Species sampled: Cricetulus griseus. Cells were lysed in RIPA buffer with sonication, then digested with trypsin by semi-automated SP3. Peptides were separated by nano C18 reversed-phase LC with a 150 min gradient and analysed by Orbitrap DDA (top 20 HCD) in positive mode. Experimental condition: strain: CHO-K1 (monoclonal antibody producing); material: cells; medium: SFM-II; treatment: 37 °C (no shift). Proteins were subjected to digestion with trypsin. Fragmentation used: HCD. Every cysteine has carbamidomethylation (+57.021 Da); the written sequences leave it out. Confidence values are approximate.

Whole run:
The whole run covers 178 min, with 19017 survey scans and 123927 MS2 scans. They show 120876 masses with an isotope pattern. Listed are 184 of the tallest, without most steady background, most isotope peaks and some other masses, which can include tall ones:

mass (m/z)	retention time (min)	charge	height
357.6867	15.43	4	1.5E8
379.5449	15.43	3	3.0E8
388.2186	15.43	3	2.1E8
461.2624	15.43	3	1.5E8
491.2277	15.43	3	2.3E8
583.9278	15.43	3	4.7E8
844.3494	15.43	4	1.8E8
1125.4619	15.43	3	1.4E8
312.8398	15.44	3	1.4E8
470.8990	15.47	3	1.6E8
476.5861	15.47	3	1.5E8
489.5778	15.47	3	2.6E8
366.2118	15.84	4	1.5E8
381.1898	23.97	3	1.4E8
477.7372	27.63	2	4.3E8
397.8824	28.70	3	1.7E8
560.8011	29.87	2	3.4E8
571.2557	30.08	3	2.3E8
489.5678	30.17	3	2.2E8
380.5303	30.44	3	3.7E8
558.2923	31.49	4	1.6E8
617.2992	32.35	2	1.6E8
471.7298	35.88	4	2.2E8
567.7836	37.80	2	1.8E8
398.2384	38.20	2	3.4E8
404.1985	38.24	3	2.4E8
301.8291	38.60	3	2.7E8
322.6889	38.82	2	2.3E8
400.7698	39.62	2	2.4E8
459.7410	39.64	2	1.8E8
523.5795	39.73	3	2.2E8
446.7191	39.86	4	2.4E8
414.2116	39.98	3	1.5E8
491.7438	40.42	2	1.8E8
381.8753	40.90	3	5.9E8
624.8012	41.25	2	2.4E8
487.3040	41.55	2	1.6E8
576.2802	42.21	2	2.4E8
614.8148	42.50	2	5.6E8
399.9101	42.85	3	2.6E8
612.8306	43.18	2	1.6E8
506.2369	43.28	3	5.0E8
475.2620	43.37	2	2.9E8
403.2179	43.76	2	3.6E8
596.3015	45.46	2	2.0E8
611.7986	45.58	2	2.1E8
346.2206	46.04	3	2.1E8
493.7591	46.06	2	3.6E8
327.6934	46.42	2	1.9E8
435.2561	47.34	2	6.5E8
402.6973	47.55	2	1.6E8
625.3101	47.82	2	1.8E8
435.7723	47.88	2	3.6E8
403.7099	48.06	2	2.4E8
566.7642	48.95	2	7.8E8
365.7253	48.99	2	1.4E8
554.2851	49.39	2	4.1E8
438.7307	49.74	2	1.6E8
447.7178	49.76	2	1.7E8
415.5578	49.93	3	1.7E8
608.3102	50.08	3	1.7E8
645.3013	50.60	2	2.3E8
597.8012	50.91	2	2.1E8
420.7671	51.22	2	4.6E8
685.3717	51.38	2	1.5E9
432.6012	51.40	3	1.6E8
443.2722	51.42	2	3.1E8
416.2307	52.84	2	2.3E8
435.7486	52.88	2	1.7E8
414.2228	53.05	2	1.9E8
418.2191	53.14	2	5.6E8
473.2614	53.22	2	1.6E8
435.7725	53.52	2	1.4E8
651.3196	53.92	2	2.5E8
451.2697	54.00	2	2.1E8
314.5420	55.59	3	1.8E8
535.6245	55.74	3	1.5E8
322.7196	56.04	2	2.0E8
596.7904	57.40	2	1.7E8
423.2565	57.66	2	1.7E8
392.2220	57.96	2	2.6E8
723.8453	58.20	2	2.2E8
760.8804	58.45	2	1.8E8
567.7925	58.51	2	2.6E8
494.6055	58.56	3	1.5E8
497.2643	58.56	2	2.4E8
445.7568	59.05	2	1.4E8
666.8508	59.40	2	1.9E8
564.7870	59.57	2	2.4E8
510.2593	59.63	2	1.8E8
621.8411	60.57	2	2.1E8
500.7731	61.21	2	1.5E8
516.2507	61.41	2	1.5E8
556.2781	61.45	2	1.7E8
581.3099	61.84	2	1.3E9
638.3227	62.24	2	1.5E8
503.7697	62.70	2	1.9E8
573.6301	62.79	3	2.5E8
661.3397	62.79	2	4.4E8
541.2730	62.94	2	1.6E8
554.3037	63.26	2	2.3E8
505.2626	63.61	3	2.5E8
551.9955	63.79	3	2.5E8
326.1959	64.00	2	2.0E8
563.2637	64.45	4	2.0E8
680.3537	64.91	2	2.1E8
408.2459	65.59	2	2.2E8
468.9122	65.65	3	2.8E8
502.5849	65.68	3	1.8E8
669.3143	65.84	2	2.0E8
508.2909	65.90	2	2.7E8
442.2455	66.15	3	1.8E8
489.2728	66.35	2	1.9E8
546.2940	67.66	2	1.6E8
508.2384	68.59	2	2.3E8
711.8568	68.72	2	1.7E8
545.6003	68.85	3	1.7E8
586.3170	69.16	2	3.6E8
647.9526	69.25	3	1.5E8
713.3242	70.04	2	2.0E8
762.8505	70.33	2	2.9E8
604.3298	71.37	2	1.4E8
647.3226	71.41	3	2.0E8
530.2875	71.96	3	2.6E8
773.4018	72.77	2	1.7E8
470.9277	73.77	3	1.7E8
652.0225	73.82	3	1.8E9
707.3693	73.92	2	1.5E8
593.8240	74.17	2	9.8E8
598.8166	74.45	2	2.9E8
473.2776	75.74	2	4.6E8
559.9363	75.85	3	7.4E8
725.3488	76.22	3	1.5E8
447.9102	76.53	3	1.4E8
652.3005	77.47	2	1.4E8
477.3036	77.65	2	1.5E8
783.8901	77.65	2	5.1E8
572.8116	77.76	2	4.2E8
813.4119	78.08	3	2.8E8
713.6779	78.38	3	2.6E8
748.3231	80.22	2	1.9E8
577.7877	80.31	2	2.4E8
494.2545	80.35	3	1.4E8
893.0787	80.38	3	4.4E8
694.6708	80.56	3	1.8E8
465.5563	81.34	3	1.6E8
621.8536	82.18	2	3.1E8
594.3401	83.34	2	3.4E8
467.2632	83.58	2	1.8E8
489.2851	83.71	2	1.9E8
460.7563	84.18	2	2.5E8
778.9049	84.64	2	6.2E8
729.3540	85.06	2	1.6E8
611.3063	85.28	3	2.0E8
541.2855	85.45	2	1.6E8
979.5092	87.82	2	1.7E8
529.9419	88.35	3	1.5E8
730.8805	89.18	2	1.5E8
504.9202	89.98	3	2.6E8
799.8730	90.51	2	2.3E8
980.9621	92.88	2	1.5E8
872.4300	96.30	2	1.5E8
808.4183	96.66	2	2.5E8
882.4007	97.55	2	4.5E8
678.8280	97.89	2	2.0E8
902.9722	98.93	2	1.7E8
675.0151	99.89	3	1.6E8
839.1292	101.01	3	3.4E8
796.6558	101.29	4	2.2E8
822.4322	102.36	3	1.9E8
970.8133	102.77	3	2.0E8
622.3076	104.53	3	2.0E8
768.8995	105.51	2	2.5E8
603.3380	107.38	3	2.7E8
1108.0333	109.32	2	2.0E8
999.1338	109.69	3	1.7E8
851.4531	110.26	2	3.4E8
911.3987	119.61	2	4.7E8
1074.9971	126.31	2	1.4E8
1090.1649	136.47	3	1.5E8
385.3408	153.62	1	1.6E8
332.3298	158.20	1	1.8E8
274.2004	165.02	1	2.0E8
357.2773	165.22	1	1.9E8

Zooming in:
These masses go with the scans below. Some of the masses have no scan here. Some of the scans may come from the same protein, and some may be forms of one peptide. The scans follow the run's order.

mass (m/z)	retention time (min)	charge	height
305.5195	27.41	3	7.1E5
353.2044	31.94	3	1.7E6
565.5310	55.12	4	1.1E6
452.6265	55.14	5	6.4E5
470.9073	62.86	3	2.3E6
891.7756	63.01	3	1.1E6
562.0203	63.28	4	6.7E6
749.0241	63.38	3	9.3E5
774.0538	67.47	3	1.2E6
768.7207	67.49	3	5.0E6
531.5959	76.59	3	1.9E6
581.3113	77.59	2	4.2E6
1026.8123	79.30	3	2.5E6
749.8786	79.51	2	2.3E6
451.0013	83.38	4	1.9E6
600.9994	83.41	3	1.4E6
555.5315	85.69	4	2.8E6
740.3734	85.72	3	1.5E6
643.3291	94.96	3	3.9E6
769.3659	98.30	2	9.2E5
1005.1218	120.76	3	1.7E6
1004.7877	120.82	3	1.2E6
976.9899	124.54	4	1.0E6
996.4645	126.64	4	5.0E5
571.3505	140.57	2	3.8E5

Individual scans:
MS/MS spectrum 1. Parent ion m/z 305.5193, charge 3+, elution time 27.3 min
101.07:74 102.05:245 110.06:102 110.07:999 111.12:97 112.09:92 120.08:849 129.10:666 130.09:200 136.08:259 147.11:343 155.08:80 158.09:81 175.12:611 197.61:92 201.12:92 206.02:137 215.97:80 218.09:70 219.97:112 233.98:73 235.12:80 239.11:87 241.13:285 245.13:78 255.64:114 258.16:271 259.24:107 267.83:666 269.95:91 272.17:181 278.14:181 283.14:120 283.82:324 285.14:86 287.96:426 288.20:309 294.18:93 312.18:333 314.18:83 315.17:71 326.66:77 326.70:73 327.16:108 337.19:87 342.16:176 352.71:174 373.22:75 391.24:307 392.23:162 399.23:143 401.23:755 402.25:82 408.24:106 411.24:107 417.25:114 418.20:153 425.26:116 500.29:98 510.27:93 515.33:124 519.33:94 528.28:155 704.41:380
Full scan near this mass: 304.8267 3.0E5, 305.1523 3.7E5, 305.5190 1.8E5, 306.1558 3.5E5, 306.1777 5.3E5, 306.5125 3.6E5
Sequence: LPGQKPFK - near certain, 99%
Peak identities: 120.08 imm F | 401.23 y7^2+ | 267.83 y7^3+ | 129.10 y1-H2O | 704.41 y6 | 147.11 y1 | 391.24 y3 | 130.09 y1-NH3 | 352.71 y6^2+ | 411.24 PGQK internal | 519.33 y4 | 294.18 y2 | 314.18 GQK internal | 373.22 y3-H2O | 101.07 imm Q

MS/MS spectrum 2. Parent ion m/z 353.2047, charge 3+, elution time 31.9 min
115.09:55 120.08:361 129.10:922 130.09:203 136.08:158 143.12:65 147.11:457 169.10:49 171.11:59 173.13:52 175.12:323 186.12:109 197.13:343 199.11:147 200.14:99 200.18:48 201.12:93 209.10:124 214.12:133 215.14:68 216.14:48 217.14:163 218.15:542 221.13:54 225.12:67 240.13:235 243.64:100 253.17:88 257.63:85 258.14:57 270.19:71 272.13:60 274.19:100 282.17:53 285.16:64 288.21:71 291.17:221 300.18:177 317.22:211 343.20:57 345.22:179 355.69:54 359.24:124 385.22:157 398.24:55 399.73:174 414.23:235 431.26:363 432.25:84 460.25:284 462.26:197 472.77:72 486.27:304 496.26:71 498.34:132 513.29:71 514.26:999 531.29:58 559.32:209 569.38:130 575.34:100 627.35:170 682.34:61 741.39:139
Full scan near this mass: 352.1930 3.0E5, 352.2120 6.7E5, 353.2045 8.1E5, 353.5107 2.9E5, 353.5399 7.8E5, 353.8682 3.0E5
Sequence: LRDEINVAK - near certain, 99%
Peak identities: 514.26 b4 | 129.10 y1-H2O | 218.15 y2 | 147.11 y1 | 431.26 y4 | 486.27 a4 | 414.23 y4-NH3 | 317.22 y3 | 130.09 y1-NH3 | 627.35 b5 | 385.22 b3 | 741.39 b6 | 200.14 y2-H2O | 201.12 y2-NH3 | 253.17 b2-NH3 | 257.63 b4^2+ | 472.77 y8^2+ | 270.19 b2 | 285.16 NVA internal | 216.14 y4^2+

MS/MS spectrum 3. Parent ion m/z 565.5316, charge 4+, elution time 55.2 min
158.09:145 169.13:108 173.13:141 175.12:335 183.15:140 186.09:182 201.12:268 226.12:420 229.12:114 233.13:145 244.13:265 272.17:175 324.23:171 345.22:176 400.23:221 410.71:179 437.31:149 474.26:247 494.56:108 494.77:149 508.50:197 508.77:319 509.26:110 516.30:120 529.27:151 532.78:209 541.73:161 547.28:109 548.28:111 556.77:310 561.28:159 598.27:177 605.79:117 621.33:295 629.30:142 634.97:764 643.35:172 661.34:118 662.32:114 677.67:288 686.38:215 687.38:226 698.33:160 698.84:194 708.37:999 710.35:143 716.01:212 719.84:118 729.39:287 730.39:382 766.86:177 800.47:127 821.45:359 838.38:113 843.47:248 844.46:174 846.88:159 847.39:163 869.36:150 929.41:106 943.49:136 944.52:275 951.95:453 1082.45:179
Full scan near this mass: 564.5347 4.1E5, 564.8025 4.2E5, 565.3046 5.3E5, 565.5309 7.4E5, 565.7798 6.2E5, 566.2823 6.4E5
Sequence: IDKPLCHSEDDKLSFEAVR - near certain, 99%
Peak identities: 708.37 y6 | 634.97 y16^3+ | 951.95 y16^2+ | 821.45 y7 | 175.12 y1 | 621.33 y5 | 677.67 y17^3+ | 201.12 a2 | 244.13 DK internal | 474.26 y4 | 716.01 y18^3+ | 532.78 y9^2+ | 508.50 y17^4+ | 766.86 y13^2+ | 598.27 b10^2+ | 345.22 y3 | 698.33 y12^2+ | 561.28 parent-NH3^4+ | 846.88 y14^2+ | 158.09 y1-NH3 | 710.35 b6-NH3 | 719.84 b12^2+ | 229.12 b2

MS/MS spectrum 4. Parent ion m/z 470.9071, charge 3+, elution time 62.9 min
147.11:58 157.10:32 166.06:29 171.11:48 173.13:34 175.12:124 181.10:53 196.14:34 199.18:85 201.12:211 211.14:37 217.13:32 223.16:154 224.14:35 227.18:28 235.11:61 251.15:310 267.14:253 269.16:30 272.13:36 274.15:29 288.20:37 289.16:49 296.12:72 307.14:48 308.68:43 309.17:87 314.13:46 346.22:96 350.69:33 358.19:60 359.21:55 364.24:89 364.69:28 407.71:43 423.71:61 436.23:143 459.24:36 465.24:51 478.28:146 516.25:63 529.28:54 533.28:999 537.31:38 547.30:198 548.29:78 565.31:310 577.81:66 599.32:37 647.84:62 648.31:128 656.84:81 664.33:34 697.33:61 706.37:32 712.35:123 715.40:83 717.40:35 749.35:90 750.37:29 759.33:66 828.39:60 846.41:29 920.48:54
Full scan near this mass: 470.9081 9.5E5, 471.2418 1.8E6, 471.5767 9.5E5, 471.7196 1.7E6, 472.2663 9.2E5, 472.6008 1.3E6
Sequence: HLLNSPTDPFNR - near certain, 99%
Peak identities: 533.28 y4 | 251.15 b2 | 565.31 b5 | 267.14 y4^2+ | 547.30 b5-H2O | 223.16 a2 | 478.28 b4 | 436.23 y3 | 648.31 y5 | 175.12 y1 | 346.22 b3-H2O | 749.35 y6 | 364.24 b3 | 199.18 LL-CO internal | 296.12 PTD-H2O internal | 516.25 y4-NH3 | 423.71 y7^2+ | 828.39 y7-H2O | 289.16 y2 | 314.13 PTD internal | 537.31 a5 | 272.13 y2-NH3 | 846.41 y7 | 274.15 b5-H2O^2+ | 227.18 LL internal

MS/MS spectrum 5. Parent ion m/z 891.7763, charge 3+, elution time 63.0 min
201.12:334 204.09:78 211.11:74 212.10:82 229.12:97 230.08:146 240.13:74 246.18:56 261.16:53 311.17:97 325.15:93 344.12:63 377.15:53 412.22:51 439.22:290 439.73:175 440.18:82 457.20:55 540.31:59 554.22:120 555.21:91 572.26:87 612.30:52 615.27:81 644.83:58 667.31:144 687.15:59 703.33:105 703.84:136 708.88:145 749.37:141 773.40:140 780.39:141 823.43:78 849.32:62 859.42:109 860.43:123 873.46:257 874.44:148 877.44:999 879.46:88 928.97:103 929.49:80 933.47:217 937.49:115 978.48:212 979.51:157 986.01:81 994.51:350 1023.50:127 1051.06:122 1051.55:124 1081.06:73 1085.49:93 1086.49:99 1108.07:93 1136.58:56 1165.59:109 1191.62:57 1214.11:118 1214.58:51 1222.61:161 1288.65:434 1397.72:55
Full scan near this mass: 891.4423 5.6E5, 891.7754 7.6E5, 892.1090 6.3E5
Sequence: EVNDNLNQTVEKPNVTPPASYTNK picked at isotope +1 - near certain, 99%
Peak identities: 877.44 y8 | 1288.65 y12 | 994.51 y18^2+ | 201.12 a2 | 439.22 y8^2+ | 873.46 y16^2+ | 978.48 y9 | 1222.61 y22^2+ | 230.08 ND internal | 708.88 y13^2+ | 667.31 b6-H2O | 780.39 y7 | 773.40 y14^2+ | 860.43 y8-NH3 | 1051.06 y19^2+ | 554.22 b5-H2O | 1214.11 y22-NH3^2+ | 937.49 y17^2+ | 859.42 y8-H2O | 1165.59 y21^2+ | 928.97 y17-NH3^2+ | 229.12 b2 | 311.17 PNV internal | 325.15 b3-H2O | 1108.07 y20^2+ | 555.21 b5-NH3 | 212.10 PN internal | 440.18 b4-H2O | 986.01 y18-NH3^2+ | 211.11 b2-H2O | 644.83 y12^2+ | 1191.62 y11 | 261.16 y2 | 612.30 y5

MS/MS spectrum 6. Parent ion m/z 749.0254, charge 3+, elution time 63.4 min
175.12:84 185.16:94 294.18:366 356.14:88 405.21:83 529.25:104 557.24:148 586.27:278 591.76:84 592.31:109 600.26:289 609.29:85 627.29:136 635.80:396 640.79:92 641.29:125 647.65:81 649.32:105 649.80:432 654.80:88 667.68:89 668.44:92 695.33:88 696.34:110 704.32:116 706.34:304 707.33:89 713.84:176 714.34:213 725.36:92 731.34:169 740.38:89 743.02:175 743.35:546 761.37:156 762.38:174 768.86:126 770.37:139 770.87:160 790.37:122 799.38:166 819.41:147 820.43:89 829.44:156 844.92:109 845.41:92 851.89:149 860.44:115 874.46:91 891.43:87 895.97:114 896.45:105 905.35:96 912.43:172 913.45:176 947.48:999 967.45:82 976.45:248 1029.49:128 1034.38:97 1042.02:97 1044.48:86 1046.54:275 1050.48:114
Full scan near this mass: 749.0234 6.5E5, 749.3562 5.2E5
Sequence: ASFNHFDKDHVGALGPEEFK - near certain, 99%
Peak identities: 947.48 y9 | 743.35 parent-NH3^3+ | 649.80 b11^2+ | 294.18 y2 | 706.34 y6 | 600.26 b10^2+ | 1046.54 y10 | 976.45 b18^2+ | 714.34 b13^2+ 13C | 913.45 y16^2+ | 713.84 b13^2+ | 743.02 parent-H2O^3+ | 762.38 y14-H2O^2+ | 770.87 b14^2+ 13C | 761.37 b14-H2O^2+ | 557.24 b5 | 819.41 y7 | 770.37 b14^2+ | 641.29 b11-NH3^2+ | 790.37 b15-NH3^2+ | 704.32 b6 | 592.31 y11^2+ | 844.92 y15^2+ | 649.32 y5 | 529.25 a5 | 640.79 b11-H2O^2+ | 356.14 PEE internal | 591.76 b10-NH3^2+ | 405.21 y3-H2O | 967.45 b18-H2O^2+

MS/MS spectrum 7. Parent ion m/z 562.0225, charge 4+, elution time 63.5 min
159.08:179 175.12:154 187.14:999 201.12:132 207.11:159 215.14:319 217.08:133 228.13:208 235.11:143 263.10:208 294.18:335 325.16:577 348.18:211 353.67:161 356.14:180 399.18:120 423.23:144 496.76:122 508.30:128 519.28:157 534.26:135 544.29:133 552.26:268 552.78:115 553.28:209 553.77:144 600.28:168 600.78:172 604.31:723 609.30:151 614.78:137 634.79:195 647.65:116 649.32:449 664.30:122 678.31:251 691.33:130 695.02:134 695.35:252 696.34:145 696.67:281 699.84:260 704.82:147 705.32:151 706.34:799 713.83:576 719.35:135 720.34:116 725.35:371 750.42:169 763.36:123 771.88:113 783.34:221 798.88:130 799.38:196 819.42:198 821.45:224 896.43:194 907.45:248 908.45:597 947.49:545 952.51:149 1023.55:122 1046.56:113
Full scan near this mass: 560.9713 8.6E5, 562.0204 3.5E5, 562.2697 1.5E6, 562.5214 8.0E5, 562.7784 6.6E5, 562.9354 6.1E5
The same neutral mass as scan 6, in a different charge state and at about the same time. Shared peaks include that scan's b13^2+, y2, y5, y6, y7, y9 and y10.
Sequence: ASFNHFDKDHVGALGPEEFK - near certain, 99%
Peak identities: 706.34 y6 | 325.16 y5^2+ | 713.83 b13^2+ | 947.49 y9 | 649.32 y5 | 725.35 y19^3+ | 294.18 y2 | 696.67 y18^3+ 13C | 552.26 y4 | 678.31 b12^2+ | 228.13 VGA internal | 819.42 y7 | 799.38 b15^2+ 13C | 356.14 PEE internal | 159.08 b2 | 353.67 y6^2+ | 609.30 y16^3+ | 705.32 b13-NH3^2+ | 704.82 b13-H2O^2+ | 696.34 y18^3+ | 423.23 y3 | 534.26 y4-H2O | 798.88 b15^2+ | 399.18 FNH internal | 1046.56 y10

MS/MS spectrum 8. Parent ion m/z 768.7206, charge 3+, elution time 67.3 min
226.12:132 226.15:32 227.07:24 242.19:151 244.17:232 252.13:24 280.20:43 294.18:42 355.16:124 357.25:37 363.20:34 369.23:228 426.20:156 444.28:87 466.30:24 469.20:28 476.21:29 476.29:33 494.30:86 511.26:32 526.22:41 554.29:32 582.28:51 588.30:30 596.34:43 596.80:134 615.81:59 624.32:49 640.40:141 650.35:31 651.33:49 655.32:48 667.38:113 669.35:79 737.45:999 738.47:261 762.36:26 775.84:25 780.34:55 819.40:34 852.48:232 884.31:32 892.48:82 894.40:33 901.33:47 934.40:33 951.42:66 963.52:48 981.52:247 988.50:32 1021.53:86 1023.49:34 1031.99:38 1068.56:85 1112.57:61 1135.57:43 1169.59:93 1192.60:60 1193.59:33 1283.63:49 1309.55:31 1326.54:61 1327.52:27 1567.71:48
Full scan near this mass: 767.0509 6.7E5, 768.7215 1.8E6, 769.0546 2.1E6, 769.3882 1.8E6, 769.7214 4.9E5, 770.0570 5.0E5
Sequence: LKPQEAPQENGMEDPPVSLPK - near certain, 99%
Peak identities: 737.45 y7 | 981.52 y9 | 852.48 y8 | 244.17 y2 | 369.23 y7^2+ | 426.20 PQEA internal | 242.19 b2 | 640.40 y6 | 596.80 b11^2+ | 226.12 PQ internal | 355.16 PQE internal | 667.38 b6 | 1169.59 y11 | 444.28 y4 | 1021.53 b9 | 494.30 PPVSL internal | 892.48 b8 | 1112.57 y10 | 1192.60 b11 | 1283.63 y12 | 1567.71 b14 | 963.52 y9-H2O | 596.34 b5 | 1135.57 b10 | 294.18 PPV internal | 526.22 PQENG internal | 1031.99 y19^2+ | 357.25 y3 | 819.40 y15^2+ | 1023.49 y19-NH3^2+ | 226.15 y2-H2O | 650.35 b6-NH3 | 588.30 b11-NH3^2+ | 762.36 y14-NH3^2+ | 775.84 b14-NH3^2+

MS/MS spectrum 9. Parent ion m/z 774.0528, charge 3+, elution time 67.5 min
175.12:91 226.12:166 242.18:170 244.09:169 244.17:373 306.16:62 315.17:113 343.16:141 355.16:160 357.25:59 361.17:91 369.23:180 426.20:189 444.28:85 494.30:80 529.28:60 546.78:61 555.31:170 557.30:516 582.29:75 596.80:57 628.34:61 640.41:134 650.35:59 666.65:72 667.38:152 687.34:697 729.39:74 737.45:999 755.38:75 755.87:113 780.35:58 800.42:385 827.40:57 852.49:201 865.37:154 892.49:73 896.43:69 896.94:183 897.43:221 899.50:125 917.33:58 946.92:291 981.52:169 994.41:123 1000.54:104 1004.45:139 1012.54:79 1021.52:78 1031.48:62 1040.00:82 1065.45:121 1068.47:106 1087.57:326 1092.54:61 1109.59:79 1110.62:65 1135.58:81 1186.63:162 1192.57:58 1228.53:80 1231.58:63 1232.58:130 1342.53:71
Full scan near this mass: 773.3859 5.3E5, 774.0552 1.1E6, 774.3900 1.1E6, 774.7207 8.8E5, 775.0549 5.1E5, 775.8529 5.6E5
Relative to scan 8, the neutral mass is about 16.00 Da heavier. The peaks in common include scan 8's y2, y3, y4, y6, y7, y7^2+, y8 and y9. Shifted by that mass, divided by the ion's charge: that scan's y15^2+ to 827.40, y19^2+ to 1040.00.
Sequence: LKPQEAPQENGM[+15.9949]EDPPVSLPK - near certain, 99%
Peak identities: 737.45 y7 | 244.17 y2 | 852.49 y8 | 426.20 PQEA internal | 369.23 y7^2+ | 242.18 b2 | 981.52 y9 | 355.16 PQE internal | 667.38 b6 | 640.41 y6 | 444.28 y4 | 1040.00 y19^2+ | 1135.58 b10 | 494.30 PPVSL internal | 1021.52 b9 | 892.49 b8 | 1031.48 y19-NH3^2+ | 357.25 y3 | 650.35 b6-NH3 | 596.80 b11^2+ | 827.40 y15^2+

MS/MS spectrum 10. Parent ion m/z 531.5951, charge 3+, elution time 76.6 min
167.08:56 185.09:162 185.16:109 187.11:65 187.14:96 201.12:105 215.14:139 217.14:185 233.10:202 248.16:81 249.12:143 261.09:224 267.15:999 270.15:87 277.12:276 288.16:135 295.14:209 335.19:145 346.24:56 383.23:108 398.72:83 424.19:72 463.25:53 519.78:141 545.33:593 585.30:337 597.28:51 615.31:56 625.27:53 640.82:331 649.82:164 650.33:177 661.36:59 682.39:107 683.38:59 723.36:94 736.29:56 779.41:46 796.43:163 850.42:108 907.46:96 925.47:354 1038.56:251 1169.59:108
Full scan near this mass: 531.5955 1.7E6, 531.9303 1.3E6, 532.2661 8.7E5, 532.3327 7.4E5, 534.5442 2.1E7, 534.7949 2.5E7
Sequence: FFEMIENHPLSTK - near certain, 99%
Peak identities: 267.15 a2 | 545.33 y5 | 925.47 y8 | 585.30 y10^2+ | 640.82 y11-H2O^2+ | 277.12 FE internal | 1038.56 y9 | 261.09 EM internal | 295.14 b2 | 233.10 EM-CO internal | 650.33 y11^2+ 13C | 649.82 y11^2+ | 796.43 y7 | 335.19 y3 | 249.12 FE-CO internal | 519.78 y9^2+ | 1169.59 y10 | 682.39 y6 | 201.12 LS internal | 907.46 y8-H2O | 723.36 y12^2+ | 398.72 y7^2+ | 248.16 y2 | 424.19 b3 | 463.25 y8^2+ | 779.41 y7-NH3

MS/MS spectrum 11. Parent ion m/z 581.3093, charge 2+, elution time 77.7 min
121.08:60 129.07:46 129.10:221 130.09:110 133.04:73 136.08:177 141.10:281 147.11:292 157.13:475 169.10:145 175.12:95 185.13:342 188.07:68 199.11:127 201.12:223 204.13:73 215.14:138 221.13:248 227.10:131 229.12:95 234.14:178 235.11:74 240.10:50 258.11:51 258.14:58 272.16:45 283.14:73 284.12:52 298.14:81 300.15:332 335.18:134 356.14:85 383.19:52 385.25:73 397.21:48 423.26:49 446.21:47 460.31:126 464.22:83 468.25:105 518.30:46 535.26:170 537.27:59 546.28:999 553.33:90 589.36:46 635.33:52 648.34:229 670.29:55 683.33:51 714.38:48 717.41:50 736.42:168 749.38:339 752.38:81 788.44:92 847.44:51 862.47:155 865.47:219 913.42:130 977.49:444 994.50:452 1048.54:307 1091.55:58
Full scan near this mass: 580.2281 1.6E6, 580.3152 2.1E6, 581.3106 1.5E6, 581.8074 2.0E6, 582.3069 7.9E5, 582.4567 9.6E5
Sequence: IADLTLAEMGK - near certain, 99%
Peak identities: 157.13 a2 | 977.49 y9 | 185.13 b2 | 749.38 y7 | 300.15 b3 | 1048.54 y10 | 147.11 y1 | 648.34 y6 | 129.10 y1-H2O | 535.26 y5 | 862.47 y8 | 335.18 y3 | 130.09 y1-NH3 | 464.22 y4 | 204.13 y2 | 446.21 y4-H2O | 272.16 a3
Further peaks fit a co-eluting peptide: APEEFELLSK (2+, m/z 581.80): 169.10 b2 | 234.14 y2 | 298.14 b3 | 460.31 y4 | 736.42 y6 | 865.47 y7 | 994.50 y8 | 1091.55 y9

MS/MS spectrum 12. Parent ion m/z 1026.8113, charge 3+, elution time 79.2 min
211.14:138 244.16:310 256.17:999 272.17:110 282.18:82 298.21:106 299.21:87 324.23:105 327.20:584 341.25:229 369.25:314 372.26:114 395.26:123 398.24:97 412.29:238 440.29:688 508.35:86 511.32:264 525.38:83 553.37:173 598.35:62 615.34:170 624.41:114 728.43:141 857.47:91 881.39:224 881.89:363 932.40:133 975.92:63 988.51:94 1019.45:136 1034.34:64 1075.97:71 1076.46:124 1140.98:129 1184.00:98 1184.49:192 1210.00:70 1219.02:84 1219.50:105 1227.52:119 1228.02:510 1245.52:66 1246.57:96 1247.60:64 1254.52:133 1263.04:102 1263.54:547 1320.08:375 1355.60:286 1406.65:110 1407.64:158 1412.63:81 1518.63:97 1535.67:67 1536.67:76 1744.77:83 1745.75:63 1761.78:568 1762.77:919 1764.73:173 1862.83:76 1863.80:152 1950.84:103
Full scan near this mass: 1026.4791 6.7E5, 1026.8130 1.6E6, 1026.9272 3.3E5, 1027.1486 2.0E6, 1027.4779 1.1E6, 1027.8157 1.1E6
Sequence: unknown

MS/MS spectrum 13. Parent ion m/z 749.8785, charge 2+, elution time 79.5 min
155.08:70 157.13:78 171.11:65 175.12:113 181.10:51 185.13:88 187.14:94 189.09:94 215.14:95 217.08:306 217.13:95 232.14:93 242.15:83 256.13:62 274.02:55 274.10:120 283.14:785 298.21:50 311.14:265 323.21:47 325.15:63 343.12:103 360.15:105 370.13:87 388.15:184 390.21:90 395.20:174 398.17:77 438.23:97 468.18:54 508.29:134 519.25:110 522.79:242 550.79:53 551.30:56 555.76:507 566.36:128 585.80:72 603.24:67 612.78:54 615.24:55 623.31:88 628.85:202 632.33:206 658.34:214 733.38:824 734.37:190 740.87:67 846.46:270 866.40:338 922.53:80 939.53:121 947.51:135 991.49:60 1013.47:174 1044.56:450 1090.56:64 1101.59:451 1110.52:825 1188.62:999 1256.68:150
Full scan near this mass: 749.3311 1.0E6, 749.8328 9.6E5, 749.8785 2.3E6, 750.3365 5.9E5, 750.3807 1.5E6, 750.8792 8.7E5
Sequence: YFSGPTITLENTR - near certain, 99%
Peak identities: 1188.62 y11 | 733.38 y6 | 283.14 a2 | 1101.59 y10 | 1044.56 y9 | 846.46 y7 | 311.14 b2 | 522.79 y9^2+ | 632.33 y5 | 947.51 y8 | 175.12 y1 | 519.25 y4 | 215.14 TI internal | 187.14 TI-CO internal | 390.21 y3 | 398.17 b3 | 585.80 y11-H2O^2+ | 155.08 GP internal | 740.87 parent-H2O^2+ | 256.13 GPT internal | 551.30 y10^2+

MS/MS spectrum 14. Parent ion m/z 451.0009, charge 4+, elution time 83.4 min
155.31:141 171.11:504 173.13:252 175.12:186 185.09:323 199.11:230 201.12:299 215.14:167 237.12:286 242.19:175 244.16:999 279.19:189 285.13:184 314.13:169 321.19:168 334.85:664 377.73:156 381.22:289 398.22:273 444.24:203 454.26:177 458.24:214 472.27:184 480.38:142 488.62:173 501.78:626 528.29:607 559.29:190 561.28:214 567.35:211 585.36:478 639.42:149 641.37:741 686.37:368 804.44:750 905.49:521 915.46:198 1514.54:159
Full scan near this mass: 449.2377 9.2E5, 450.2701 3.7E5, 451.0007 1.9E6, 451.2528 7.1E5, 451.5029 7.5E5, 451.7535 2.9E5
Sequence: IKLETVDPTYIFHPK - near certain, 99%
Peak identities: 244.16 y2 | 804.44 y6 | 641.37 y5 | 334.85 y8^3+ | 501.78 y8^2+ | 528.29 y4 | 905.49 y7 | 171.11 PT-CO internal | 585.36 b5 | 201.12 TV internal | 381.22 y3 | 398.22 IFH internal | 173.13 TV-CO internal | 199.11 PT internal | 561.28 YIFH internal | 567.35 b5-H2O | 444.24 y7-H2O^2+ | 559.29 y9^2+ | 472.27 KLET internal | 285.13 FH internal | 242.19 b2 | 314.13 DPT internal | 321.19 y5^2+

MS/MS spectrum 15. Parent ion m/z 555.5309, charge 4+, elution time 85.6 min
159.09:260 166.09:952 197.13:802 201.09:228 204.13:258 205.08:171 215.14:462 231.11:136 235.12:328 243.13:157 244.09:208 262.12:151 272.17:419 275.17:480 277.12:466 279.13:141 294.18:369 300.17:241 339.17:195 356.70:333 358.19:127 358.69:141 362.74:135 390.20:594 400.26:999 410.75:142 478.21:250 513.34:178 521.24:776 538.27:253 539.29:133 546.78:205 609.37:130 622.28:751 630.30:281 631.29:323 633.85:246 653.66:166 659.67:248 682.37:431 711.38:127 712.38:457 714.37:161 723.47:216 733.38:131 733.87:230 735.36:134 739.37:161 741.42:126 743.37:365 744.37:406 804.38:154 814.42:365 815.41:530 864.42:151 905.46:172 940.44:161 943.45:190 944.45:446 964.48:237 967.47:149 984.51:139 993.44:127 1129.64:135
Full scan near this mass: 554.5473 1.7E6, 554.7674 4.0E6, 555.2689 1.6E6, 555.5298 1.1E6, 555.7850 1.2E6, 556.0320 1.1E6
Sequence: ELNEEKLEKLEELTMDGAK - near certain, 99%
Peak identities: 521.24 y5 | 622.28 y6 | 390.20 y4 | 275.17 y3 | 215.14 a2 | 743.37 b6 | 659.67 y17^3+ | 733.87 b12-H2O^2+ | 339.17 b3-H2O | 243.13 b2 | 864.42 y8 | 967.47 b8-H2O | 735.36 y7 | 993.44 y9

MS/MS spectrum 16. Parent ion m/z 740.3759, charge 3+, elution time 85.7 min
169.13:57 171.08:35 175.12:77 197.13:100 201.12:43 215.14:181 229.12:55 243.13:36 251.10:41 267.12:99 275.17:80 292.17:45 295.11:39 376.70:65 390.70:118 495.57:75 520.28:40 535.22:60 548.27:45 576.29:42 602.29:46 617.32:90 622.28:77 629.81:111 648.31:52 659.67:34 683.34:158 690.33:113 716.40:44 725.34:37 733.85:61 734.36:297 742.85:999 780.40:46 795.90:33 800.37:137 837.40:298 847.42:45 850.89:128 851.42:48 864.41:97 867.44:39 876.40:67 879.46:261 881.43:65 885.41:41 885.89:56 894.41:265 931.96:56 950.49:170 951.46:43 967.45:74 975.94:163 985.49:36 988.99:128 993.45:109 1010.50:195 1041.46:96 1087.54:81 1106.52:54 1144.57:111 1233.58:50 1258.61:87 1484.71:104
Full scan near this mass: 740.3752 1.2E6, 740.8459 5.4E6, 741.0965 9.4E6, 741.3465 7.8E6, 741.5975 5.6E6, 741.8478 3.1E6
Same neutral mass as scan 15, at another charge and at about the same time. Shared peaks include scan 15's b2, y3, y6, y8, y9 and y17^3+.
Sequence: ELNEEKLEKLEELTMDGAK - near certain, 99%
Peak identities: 734.36 parent-H2O^3+ | 215.14 a2 | 988.99 y17^2+ | 993.45 y9 | 864.41 y8 | 275.17 y3 | 622.28 y6 | 931.96 y16^2+ | 1106.52 y10 | 201.12 y2-NH3 | 867.44 y15^2+ | 725.34 b6-H2O | 243.13 b2 | 985.49 b8 | 659.67 y17^3+
Further peaks fit a co-eluting peptide: YKVEYPVMYSTDPENGHIFNCIQR (4+, m/z 740.84): 175.12 y1 | 292.17 b2 | 520.28 b4 | 576.29 y4 | 683.34 b5 | 690.33 y5 | 837.40 y6 | 879.46 b7 | 950.49 y7 | 1010.50 b8 | 1087.54 y8 | 1144.57 y9 | 1258.61 y10

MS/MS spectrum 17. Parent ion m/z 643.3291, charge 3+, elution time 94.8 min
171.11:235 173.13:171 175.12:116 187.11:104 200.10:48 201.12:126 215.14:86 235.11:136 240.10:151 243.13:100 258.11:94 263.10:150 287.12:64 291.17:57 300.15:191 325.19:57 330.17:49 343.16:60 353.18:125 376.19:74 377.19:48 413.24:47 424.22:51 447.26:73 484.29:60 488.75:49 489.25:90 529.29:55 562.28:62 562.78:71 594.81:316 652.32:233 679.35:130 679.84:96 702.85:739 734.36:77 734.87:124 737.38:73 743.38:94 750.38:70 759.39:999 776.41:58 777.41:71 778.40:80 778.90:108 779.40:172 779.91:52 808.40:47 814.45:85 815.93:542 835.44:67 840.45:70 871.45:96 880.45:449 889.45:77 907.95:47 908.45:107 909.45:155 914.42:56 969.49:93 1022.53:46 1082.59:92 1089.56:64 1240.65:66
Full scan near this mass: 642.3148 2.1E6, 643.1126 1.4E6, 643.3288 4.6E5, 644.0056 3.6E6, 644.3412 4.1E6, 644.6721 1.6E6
Sequence: ISIEMNGTLEDQLSHLK - very likely, 90%
Peak identities: 173.13 a2 | 201.12 b2 | 734.87 y13-NH3^2+ | 743.38 y13^2+ | 969.49 y8 | 1082.59 y9 | 734.36 y13-H2O^2+ | 840.45 y7 | 1240.65 y11 | 484.29 y4 | 907.95 y16^2+

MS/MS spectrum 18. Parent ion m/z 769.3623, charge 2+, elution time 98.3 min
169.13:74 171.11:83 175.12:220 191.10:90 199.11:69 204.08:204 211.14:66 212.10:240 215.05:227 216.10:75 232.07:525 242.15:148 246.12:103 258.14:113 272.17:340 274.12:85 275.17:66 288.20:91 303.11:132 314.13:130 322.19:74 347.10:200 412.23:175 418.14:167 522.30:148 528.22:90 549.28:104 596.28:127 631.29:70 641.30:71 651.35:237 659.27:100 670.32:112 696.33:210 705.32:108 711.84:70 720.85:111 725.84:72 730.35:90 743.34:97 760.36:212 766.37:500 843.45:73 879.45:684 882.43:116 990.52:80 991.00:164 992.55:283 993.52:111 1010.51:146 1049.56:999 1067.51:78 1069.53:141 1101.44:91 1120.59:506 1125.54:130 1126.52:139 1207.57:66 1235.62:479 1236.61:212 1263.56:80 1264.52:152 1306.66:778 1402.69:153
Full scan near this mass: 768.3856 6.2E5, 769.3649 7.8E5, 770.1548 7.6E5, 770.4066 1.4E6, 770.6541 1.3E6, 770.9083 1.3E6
Sequence: ACADAGLLDESFLR - very likely, 90%
Peak identities: 1049.56 y9 | 1306.66 y12 | 879.45 y7 | 232.07 b2 | 1120.59 y10 | 766.37 y6 | 1235.62 y11 | 992.55 y8 | 651.35 y5 | 175.12 y1 | 760.36 parent-H2O^2+ | 204.08 a2 | 347.10 CAD internal | 418.14 b4 | 522.30 y4 | 242.15 AGL internal | 303.11 b3 | 659.27 b7 | 288.20 y2 | 171.11 GL internal | 631.29 a7

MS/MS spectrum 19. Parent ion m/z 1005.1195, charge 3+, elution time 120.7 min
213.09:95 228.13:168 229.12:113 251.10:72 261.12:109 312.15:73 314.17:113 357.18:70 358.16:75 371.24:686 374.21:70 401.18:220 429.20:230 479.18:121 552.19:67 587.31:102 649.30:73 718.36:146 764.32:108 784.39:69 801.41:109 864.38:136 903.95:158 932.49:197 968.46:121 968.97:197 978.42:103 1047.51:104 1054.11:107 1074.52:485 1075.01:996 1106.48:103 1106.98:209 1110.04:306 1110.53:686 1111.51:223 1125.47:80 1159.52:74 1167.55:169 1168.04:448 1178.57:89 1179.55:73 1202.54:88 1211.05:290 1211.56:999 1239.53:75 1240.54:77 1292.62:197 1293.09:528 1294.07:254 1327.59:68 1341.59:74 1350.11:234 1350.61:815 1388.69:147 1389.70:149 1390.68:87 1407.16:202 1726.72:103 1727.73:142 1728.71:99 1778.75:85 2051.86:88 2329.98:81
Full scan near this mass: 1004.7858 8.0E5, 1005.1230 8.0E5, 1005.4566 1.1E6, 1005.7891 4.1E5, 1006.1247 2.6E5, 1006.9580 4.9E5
Sequence: no confident match

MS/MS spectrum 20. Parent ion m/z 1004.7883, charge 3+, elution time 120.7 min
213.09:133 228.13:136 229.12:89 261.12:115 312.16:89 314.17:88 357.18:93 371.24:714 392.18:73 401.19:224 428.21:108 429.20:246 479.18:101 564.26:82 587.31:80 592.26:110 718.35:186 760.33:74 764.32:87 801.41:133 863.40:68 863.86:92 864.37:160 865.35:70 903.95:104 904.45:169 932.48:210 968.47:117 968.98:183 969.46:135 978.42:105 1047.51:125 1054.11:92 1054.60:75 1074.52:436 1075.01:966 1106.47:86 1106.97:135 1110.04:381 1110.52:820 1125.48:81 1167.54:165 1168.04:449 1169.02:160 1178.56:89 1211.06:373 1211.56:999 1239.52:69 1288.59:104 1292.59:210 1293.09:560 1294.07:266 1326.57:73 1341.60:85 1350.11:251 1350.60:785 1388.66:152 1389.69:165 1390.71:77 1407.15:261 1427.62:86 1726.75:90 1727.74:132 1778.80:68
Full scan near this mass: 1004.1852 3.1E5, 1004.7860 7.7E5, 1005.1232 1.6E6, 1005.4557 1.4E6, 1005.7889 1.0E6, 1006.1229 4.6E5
Sequence: AEIDYSDAPDEFRDPLMDTLMTDPVR - near certain, 99%
Peak identities: 1211.56 y21^2+ 13C | 1350.60 y23^2+ 13C | 371.24 y3 | 1293.09 y22^2+ 13C | 1168.04 y20^2+ 13C | 1074.52 y18^2+ | 1110.04 y19^2+ | 1211.06 y21^2+ | 1350.11 y23^2+ | 429.20 b4 | 1292.59 y22^2+ | 932.48 y8 | 718.35 y6 | 968.98 y16^2+ 13C | 904.45 y15^2+ 13C | 1167.54 y20^2+ | 1047.51 y9 | 968.47 y16^2+ | 592.26 b5 | 903.95 y15^2+ | 312.16 DPV internal | 1178.56 y10 | 314.17 b3 | 1341.60 y23-NH3^2+ | 587.31 y5 | 760.33 PDEFRD internal | 392.18 IDY internal | 865.35 b8

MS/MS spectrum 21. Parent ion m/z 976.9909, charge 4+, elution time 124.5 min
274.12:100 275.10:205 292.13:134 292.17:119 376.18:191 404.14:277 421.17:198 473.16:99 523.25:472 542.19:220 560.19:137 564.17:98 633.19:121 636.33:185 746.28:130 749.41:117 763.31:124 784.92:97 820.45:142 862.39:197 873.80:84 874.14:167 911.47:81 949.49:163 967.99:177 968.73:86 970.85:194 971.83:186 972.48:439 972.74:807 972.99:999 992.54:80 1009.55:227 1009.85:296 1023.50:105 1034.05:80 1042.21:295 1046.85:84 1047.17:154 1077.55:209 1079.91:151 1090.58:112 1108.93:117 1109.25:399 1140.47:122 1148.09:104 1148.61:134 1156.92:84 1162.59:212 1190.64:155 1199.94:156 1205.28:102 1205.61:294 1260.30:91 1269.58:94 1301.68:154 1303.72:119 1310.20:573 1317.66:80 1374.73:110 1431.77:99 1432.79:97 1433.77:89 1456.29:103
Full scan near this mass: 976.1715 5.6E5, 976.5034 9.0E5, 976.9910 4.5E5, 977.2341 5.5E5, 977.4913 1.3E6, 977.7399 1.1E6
Sequence: QYECSIVDYKPNLDLLEQQHQLIQEALIFDNK - near certain, 99%
Peak identities: 972.99 parent-NH3^4+ 13C | 972.74 parent-NH3^4+ | 1310.20 y22^2+ | 523.25 y4 | 972.48 parent-H2O^4+ | 1109.25 y28^3+ 13C | 1042.21 y26^3+ | 1205.61 y30^3+ 13C | 404.14 b3-NH3 | 1077.55 y9 | 275.10 b2-NH3 | 421.17 b3 | 970.85 y24^3+ | 376.18 y3 | 636.33 y5 | 874.14 y22^3+ 13C | 949.49 y8 | 1190.64 y10 | 1301.68 y22-NH3^2+ | 1079.91 y27^3+ | 820.45 y7 | 292.13 b2 | 763.31 b6-H2O | 1140.47 b9-H2O | 1303.72 y11 | 292.17 YK internal | 749.41 y6 | 1108.93 y28^3+ | 1090.58 y18^2+ | 1148.09 y19^2+ | 1205.28 y30^3+ | 274.12 b2-H2O | 1431.77 y12 | 564.17 b4-NH3 | 784.92 y13^2+ | 873.80 y22^3+ | 1034.05 y17^2+

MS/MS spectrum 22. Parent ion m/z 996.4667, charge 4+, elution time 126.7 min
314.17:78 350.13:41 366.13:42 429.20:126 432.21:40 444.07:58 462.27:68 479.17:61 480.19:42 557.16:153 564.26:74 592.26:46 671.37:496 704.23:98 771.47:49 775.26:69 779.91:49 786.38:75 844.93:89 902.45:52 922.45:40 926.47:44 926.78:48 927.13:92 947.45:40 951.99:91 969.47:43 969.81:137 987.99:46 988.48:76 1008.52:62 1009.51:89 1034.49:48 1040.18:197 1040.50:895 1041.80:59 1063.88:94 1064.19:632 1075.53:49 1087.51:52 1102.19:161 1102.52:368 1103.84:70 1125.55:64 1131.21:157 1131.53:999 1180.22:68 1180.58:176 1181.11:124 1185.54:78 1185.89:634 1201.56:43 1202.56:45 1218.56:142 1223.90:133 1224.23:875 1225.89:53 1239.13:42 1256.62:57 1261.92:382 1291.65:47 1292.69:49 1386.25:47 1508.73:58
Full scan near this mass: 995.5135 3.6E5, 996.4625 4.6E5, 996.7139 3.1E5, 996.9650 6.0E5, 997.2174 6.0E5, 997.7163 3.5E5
Compared with scan 20, this peptide measures about 970.49 Da heavier. Recurring here: scan 20's b3, b4 and b5.
Sequence: AEIDYSDAPDEFRDPLMDTLMTDPVRLPSGTIMDR - very likely, 90%
Peak identities: 671.37 y12^2+ | 1102.52 y29^3+ 13C | 1040.18 y27^3+ | 1102.19 y29^3+ | 1131.21 y30^3+ | 969.81 y25^3+ 13C | 1223.90 y32^3+ | 429.20 b4 | 951.99 y17^2+ | 844.93 y15^2+ | 1009.51 y18^2+ | 314.17 b3 | 1185.54 y31^3+ | 564.26 a5 | 592.26 b5 | 926.47 y24^3+ | 969.47 y25^3+

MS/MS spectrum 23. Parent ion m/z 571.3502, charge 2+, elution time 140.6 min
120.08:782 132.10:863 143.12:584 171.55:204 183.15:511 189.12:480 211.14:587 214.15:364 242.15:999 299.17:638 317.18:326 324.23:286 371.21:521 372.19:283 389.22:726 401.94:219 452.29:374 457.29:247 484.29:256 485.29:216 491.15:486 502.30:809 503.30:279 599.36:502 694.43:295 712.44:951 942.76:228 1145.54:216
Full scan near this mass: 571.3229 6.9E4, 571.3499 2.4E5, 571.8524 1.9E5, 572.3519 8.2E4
Sequence: QIFIPILQGL - near certain, 99%
Peak identities: 242.15 b2 | 712.44 b6 | 132.10 y1 | 502.30 b4 | 120.08 imm F | 389.22 b3 | 299.17 y3-H2O | 211.14 IP internal | 371.21 b3-H2O | 183.15 IP-CO internal | 599.36 b5 | 189.12 y2 | 452.29 PILQ internal | 214.15 a2 | 317.18 y3 | 694.43 b6-H2O | 324.23 IPI internal | 372.19 b3-NH3 | 484.29 b4-H2O

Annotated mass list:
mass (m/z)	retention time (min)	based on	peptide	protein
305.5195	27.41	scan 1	LPGQKPFK	Pyridoxal-dependent decarboxylase domain-containing protein 1 (A0A061IPF9)
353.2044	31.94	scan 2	LRDEINVAK	Stromal interaction molecule 1 (A0A8C2QMI8)
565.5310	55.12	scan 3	IDKPLCHSEDDKLSFEAVR	Stromal interaction molecule 1 (A0A8C2QMI8)
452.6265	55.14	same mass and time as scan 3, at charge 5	IDKPLCHSEDDKLSFEAVR	Stromal interaction molecule 1 (A0A8C2QMI8)
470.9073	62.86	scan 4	HLLNSPTDPFNR	Ube4b
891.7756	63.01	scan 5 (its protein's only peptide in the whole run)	EVNDNLNQTVEKPNVTPPASYTNK picked at isotope +1	Tdrd7 (rests on one peptide)
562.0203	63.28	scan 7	ASFNHFDKDHVGALGPEEFK	Actn4
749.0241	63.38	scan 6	ASFNHFDKDHVGALGPEEFK	Actn4
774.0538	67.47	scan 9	LKPQEAPQENGM[+15.9949]EDPPVSLPK	Nop56
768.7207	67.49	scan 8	LKPQEAPQENGMEDPPVSLPK	Nop56
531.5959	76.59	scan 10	FFEMIENHPLSTK	Ube4b
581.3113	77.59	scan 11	IADLTLAEMGK	Pyridoxal-dependent decarboxylase domain-containing protein 1 (A0A061IPF9)
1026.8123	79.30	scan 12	not assigned	-
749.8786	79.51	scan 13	YFSGPTITLENTR	Ube4b
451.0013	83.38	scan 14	IKLETVDPTYIFHPK	Ube4b
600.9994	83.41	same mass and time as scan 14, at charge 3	IKLETVDPTYIFHPK	Ube4b
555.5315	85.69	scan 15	ELNEEKLEKLEELTMDGAK	Nop56
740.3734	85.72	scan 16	ELNEEKLEKLEELTMDGAK	Nop56
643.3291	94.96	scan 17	ISIEMNGTLEDQLSHLK	Actn4
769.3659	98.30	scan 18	ACADAGLLDESFLR	Ube4b
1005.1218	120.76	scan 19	not assigned	-
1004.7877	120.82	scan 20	AEIDYSDAPDEFRDPLMDTLMTDPVR	Ube4b
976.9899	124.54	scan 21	QYECSIVDYKPNLDLLEQQHQLIQEALIFDNK	Actn4
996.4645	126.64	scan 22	AEIDYSDAPDEFRDPLMDTLMTDPVRLPSGTIMDR	Ube4b
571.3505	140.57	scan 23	QIFIPILQGL	Ube4b

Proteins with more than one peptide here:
- Scans 1 and 11: 2 peptides of Pyridoxal-dependent decarboxylase domain-containing protein 1 (H671_1g2072, A0A061IPF9). These scans cover residues 8-18 and 701-708 of its 805 residues.
- Scans 2 and 3: 2 peptides of Stromal interaction molecule 1 (A0A8C2QMI8). These scans cover residues 51-69 and 286-294 of its 793 residues.
- Scans 4, 10, 13, 14, 18, 20, 22 and 23: 8 peptides of Ubiquitin conjugation factor E4 (Ube4b, A0A9J7GMX7). These scans cover residues 623-632, 716-728, 806-820, 933-946, 1057-1069, 1326-1360 and 1366-1377 of its 1407 residues.
- Scans 6, 7, 17 and 21: 3 peptides of Alpha-actinin-4 isoform X2 (Actn4, A0A9J7JZJ7). These scans cover residues 675-723 and 772-791 of its 911 residues.
- Scans 8, 9, 15 and 16: 2 peptides of Nucleolar protein 56 (Nop56, G3H451). These scans cover residues 222-240 and 486-506 of its 592 residues.